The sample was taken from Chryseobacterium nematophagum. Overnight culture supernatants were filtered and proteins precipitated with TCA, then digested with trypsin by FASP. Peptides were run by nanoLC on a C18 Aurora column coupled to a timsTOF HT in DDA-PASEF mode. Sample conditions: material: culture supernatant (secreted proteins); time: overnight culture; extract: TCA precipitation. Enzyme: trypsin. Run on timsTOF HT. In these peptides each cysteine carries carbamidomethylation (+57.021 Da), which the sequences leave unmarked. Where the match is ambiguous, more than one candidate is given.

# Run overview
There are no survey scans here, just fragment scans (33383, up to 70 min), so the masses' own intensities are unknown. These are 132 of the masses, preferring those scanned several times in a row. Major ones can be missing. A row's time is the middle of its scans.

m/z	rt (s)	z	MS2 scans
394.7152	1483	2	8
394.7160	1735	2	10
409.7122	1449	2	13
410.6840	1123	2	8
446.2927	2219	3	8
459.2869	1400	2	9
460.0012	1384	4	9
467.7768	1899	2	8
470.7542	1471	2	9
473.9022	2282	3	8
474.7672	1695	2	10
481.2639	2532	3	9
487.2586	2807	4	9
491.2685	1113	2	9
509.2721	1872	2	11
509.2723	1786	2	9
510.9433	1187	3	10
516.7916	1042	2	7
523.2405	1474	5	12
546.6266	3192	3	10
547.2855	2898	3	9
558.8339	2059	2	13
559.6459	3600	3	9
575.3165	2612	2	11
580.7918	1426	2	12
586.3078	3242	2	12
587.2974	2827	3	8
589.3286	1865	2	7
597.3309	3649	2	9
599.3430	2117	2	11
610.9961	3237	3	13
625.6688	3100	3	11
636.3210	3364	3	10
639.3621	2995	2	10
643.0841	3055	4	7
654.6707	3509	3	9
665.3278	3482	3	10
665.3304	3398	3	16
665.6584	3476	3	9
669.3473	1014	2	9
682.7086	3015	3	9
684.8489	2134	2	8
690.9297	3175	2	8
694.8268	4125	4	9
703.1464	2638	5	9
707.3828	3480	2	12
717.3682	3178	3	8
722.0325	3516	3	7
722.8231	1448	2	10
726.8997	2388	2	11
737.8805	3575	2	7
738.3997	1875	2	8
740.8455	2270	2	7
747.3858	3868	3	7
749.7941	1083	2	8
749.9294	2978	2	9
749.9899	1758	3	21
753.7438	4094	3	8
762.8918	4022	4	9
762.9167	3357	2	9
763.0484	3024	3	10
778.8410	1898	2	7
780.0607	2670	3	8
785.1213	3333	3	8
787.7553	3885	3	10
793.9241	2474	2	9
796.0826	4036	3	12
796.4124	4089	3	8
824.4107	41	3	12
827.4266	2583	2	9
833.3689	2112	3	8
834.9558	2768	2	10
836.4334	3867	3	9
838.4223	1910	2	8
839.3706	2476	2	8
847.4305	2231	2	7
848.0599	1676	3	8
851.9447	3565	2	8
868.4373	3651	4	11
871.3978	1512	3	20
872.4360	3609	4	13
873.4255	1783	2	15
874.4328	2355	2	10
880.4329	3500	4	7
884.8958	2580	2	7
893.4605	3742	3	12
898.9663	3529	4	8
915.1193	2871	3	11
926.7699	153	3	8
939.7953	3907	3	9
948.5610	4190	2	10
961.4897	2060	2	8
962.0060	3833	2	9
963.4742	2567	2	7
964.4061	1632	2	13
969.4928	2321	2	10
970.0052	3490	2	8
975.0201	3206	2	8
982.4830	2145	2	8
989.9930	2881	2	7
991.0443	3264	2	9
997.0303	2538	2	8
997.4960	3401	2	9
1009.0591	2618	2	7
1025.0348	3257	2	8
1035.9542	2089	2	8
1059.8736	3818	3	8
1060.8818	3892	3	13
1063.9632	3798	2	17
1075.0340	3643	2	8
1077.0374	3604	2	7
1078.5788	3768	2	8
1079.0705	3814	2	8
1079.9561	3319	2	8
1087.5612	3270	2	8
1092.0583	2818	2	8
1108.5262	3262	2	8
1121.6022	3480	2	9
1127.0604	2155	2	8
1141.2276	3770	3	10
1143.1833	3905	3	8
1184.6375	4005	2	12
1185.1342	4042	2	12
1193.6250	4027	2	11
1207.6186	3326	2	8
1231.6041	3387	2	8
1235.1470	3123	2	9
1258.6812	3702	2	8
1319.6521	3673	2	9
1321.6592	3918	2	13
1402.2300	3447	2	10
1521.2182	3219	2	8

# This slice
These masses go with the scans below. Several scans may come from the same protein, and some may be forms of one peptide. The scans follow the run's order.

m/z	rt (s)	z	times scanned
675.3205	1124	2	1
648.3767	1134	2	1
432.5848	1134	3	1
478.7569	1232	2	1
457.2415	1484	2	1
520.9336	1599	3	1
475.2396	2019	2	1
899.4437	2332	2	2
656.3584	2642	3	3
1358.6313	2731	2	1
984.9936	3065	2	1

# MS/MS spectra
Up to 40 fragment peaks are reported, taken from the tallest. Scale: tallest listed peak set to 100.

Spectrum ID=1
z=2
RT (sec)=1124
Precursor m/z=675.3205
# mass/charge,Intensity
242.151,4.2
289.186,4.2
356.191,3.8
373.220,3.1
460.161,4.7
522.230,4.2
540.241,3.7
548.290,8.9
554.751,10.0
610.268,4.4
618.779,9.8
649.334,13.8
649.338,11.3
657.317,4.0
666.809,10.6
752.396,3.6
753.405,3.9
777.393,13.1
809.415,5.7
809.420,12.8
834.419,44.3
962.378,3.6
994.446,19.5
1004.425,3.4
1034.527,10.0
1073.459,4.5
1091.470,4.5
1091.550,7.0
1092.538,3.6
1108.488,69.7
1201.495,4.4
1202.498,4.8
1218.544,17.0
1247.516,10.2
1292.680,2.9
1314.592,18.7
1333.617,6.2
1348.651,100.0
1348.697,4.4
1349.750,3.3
Assignment: LQNCGQTCVAAK, 99%
Assignments: b2 242.15 | y3 289.19 | b3 356.19 | int(QNCG) 460.16 | y5 548.29 | y10 2+ 554.75 | y11-NH3 2+ 610.27 | y11 2+ 618.78 | y6 649.33 | parent-NH3 2+ 666.81 | y7 777.39 | y8 834.42 | b8 962.38 | y9 994.45 | y10-NH3 1091.47 | y10 1108.49 | y11-H2O 1218.54

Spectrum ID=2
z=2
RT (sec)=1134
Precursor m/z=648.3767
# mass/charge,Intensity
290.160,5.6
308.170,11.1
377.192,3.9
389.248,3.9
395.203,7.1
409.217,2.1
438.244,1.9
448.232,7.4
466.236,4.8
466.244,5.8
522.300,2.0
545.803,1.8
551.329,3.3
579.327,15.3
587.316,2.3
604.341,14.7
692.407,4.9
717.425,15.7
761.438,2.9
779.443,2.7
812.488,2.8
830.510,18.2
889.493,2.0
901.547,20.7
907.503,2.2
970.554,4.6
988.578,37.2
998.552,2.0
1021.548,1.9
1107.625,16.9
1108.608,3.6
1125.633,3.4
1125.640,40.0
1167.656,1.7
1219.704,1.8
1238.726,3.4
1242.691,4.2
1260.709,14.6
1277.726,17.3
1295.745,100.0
Assignment: GLHSAIISQNKK, 99%
Assignments: b6 2+ 290.16 | b3 308.17 | b4-H2O 377.19 | y3 389.25 | b4 395.20 | int(LHSA) 409.22 | a5 438.24 | b5-H2O 448.23 | b5 466.24 | a6 551.33 | b6 579.33 | y5-NH3 587.32 | y5 604.34 | b7 692.41 | y6 717.43 | b8-H2O 761.44 | b8 779.44 | y7-H2O 812.49 | y7 830.51 | b9-H2O 889.49 | y8 901.55 | b9 907.50 | y9-H2O 970.55 | y9 988.58 | b10 1021.55 | y10-H2O 1107.63 | y10-NH3 1108.61 | y10 1125.64 | y11 1238.73 | parent 1295.75

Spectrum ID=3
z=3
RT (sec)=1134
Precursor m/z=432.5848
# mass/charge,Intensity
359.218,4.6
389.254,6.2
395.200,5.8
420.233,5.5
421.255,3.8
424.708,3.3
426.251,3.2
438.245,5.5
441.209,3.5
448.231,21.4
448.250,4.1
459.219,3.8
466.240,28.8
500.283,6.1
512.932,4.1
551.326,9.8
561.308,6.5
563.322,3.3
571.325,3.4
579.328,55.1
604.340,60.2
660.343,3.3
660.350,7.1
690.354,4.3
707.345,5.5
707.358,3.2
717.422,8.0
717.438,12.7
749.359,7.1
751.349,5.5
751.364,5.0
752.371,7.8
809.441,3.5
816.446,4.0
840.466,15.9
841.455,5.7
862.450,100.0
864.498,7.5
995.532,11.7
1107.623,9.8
The same neutral mass as scan 2, at another charge and at about the same time. Shared peaks include that scan's b4, b5, b6, y3, y5 and y6.
Assignment: GLHSAIISQNKK, 99%
Assignments: y6 2+ 359.22 | y3 389.25 | b4 395.20 | a5 438.25 | b5-H2O 448.23 | b5 466.24 | y4-NH3 500.28 | a6 551.33 | b6-H2O 561.31 | y10 2+ 563.32 | b6 579.33 | y5 604.34 | y6 717.42 | y10-H2O 1107.62

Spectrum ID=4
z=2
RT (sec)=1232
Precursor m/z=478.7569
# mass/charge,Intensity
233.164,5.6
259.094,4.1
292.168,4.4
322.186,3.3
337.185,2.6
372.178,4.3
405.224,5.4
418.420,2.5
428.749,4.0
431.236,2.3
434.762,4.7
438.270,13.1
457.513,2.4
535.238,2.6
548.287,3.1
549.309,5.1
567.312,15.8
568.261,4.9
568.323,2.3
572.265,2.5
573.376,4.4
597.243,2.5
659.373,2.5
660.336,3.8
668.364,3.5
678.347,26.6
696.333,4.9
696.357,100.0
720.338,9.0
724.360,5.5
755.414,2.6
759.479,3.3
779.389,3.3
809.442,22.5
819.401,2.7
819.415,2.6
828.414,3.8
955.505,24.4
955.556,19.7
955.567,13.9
Assignment: FIEEYKK, 80%
Assignments: a2 233.16 | int(EE) 259.09 | int(YK) 292.17 | int(IEE) 372.18 | y6 2+ 405.22 | y3 438.27 | int(IEEY) 535.24 | y4-H2O 549.31 | y4 567.31 | y5-H2O 678.35 | y5 696.36 | y6 809.44

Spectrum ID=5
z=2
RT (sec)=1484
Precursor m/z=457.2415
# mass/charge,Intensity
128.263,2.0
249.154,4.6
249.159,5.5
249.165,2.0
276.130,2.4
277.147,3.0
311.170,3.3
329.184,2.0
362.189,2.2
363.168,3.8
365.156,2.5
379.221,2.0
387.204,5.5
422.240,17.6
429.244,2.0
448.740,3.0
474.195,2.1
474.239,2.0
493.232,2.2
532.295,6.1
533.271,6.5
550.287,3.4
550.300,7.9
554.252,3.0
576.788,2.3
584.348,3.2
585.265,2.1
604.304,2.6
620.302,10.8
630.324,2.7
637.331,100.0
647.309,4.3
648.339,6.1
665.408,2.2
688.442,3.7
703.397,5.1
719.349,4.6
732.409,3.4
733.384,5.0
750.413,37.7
Assignment: YLSQFQK, 99%
Assignments: a2 249.16 | int(LSQ-H2O) 311.17 | int(LSQ) 329.18 | int(SQF) 363.17 | y3 422.24 | b4-H2O 474.24 | y4-NH3 533.27 | y4 550.30 | y5-NH3 620.30 | y5 637.33 | y6-H2O 732.41 | y6-NH3 733.38 | y6 750.41

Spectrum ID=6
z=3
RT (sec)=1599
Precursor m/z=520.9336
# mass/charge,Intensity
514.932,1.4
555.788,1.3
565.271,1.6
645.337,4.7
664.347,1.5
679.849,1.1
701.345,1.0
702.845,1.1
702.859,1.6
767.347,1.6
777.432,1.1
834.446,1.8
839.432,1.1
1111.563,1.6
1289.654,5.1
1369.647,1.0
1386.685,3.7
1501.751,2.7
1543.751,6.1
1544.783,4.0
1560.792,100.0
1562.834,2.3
Assignment: RDPSRDGIVNFER, 99%
Assignments: parent-H2O 3+ 514.93 | b10 2+ 555.79 | y4 565.27 | y11 2+ 645.34 | y5 664.35 | y12 2+ 702.85 | b7-NH3 767.35 | y6 777.43 | y7 834.45 | y11 1289.65 | b12-NH3 1369.65 | b12 1386.69 | parent 1560.79

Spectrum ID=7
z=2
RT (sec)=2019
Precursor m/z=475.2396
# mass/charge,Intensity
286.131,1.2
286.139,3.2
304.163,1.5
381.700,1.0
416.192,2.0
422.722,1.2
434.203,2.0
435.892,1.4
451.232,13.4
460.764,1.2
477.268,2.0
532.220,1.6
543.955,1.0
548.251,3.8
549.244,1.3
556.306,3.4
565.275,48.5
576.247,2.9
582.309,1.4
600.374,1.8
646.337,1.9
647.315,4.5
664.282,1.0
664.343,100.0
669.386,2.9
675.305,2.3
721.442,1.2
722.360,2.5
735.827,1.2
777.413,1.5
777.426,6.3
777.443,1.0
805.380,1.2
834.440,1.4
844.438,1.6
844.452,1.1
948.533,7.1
Relative to scan 6, this peptide measures about 611.31 Da lighter. Recurring here: that scan's y4, y5, y6 and y7.
Assignment: DGIVNFER, 99%
Assignments: b3 286.14 | y2 304.16 | y3-NH3 434.20 | y3 451.23 | y4-NH3 548.25 | y4 565.28 | y5-H2O 646.34 | y5-NH3 647.32 | y5 664.34 | y6 777.43 | y7 834.44

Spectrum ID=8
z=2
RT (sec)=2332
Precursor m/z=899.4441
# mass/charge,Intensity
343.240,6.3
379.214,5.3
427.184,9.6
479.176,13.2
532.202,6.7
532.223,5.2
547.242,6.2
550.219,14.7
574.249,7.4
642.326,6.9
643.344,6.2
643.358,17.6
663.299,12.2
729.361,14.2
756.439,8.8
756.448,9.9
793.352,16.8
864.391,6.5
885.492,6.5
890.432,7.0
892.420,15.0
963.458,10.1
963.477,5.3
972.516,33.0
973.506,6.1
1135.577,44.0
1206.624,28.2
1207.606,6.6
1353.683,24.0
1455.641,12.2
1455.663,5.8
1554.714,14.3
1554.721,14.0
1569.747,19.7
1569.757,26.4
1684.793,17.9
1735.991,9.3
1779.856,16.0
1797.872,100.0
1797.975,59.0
Assignment: IDSEFAYSEIHYVPK, 99%
Assignments: y3 343.24 | b4-H2O 427.18 | int(DSEF) 479.18 | b5-H2O 574.25 | y5 643.36 | b6 663.30 | y6 756.44 | y7 885.49 | parent-H2O 2+ 890.43 | y8 972.52 | y9 1135.58 | y10 1206.62 | y11 1353.68 | b12 1455.64 | b13 1554.71 | y13 1569.76 | y14 1684.79 | parent 1797.87

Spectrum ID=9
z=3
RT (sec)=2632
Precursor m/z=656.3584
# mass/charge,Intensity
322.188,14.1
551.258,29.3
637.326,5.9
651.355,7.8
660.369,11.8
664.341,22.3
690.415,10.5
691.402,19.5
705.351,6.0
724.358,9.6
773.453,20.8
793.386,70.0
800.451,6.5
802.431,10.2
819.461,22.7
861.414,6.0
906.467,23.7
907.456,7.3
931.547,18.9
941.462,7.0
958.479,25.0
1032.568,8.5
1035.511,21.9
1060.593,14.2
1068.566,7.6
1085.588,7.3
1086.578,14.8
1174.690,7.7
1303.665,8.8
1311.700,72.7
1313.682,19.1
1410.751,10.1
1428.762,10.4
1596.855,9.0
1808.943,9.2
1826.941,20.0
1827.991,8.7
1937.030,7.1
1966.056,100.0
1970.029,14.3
Assignment: unidentified
Some peaks fit a peptide that may have been co-isolated: HGVQELEIELQSQLSKK/3 at m/z 656.03, with b5 551.26 | b6 664.34 | y6 690.42 | b7 793.39 | b8 906.47 | b9 1035.51 | y9 1060.59

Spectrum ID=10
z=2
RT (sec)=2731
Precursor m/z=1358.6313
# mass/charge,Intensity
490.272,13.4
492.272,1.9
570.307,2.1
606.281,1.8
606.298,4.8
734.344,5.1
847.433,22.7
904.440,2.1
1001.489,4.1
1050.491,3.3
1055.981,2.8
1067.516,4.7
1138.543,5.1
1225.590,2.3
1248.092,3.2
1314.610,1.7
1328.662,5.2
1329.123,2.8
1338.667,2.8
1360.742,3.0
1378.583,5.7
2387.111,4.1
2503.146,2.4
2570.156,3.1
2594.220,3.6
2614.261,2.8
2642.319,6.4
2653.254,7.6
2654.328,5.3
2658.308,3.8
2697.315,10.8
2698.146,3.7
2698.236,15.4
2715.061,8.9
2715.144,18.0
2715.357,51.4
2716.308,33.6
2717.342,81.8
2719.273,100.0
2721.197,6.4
Assignment: SQNYLQIGYASICCGPPSTEPVM(+15.99)K, 99%
Assignments: y4 490.27 | b5 606.28 | b6 734.34 | b7 847.43 | b8 904.44 | y9 1001.49 | b9-NH3 1050.49 | y19 2+ 1055.98 | b9 1067.52 | b10 1138.54 | b11 1225.59 | b12 1338.67 | y12 1378.58 | y21 2387.11 | b23 2570.16

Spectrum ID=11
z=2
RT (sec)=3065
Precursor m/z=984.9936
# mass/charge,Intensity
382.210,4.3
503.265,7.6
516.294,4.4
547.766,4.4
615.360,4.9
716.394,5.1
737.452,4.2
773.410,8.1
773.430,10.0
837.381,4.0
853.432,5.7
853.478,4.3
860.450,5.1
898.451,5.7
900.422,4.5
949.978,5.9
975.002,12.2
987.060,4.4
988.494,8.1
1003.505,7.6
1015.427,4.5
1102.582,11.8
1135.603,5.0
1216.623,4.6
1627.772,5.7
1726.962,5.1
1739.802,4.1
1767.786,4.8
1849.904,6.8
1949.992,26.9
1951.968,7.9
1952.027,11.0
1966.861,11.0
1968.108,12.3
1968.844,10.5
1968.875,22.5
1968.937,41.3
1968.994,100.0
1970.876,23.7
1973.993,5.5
Assignment: QSFFIENLESGTVNINR picked at isotope +1, 50%; or Q(+0.98)SFFIENLESGTVNINR, 35%
The extra dalton could be deamidation or an isotope peak.
Assignments (top candidate): y4 516.29 | y5 615.36 | y6 716.39 | y7 773.43 | y8 860.45 | y10 1102.58 | y11 1216.62

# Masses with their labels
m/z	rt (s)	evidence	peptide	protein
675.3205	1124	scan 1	LQNCGQTCVAAK	Aldehyde dehydrogenase family protein (A0A3M7L7S5)
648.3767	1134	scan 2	GLHSAIISQNKK	Uncharacterized protein (A0A3M7L6Z3)
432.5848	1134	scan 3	GLHSAIISQNKK	Uncharacterized protein (A0A3M7L6Z3)
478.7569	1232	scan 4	FIEEYKK (uncertain)	Aldehyde dehydrogenase family protein (A0A3M7L7S5), if the peptide is right
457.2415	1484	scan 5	YLSQFQK	Uncharacterized protein (A0A3M7L6Z3)
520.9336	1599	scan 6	RDPSRDGIVNFER	Uncharacterized protein (A0A3M7L6Z3)
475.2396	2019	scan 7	DGIVNFER	Uncharacterized protein (A0A3M7L6Z3)
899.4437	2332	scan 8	IDSEFAYSEIHYVPK	Aldehyde dehydrogenase family protein (A0A3M7L7S5)
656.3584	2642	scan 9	unlabelled	-
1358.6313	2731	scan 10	SQNYLQIGYASICCGPPSTEPVM(+15.99)K	Uncharacterized protein (A0A3M7L6Z3)
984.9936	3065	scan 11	QSFFIENLESGTVNINR picked at isotope +1 (uncertain)	Aldehyde dehydrogenase family protein (A0A3M7L7S5)

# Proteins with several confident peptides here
- Scans 1, 8 and 11: 3 peptides of Aldehyde dehydrogenase family protein (D1632_17390, A0A3M7L7S5). These scans cover residues 86-100, 234-245 and 375-391 of its 430 residues. Scan 4 may belong here too.
- Scans 2, 3, 5, 6, 7 and 10: 5 peptides of Uncharacterized protein (D1632_12930, A0A3M7L6Z3). These scans cover residues 21-51 and 92-116 of its 136 residues.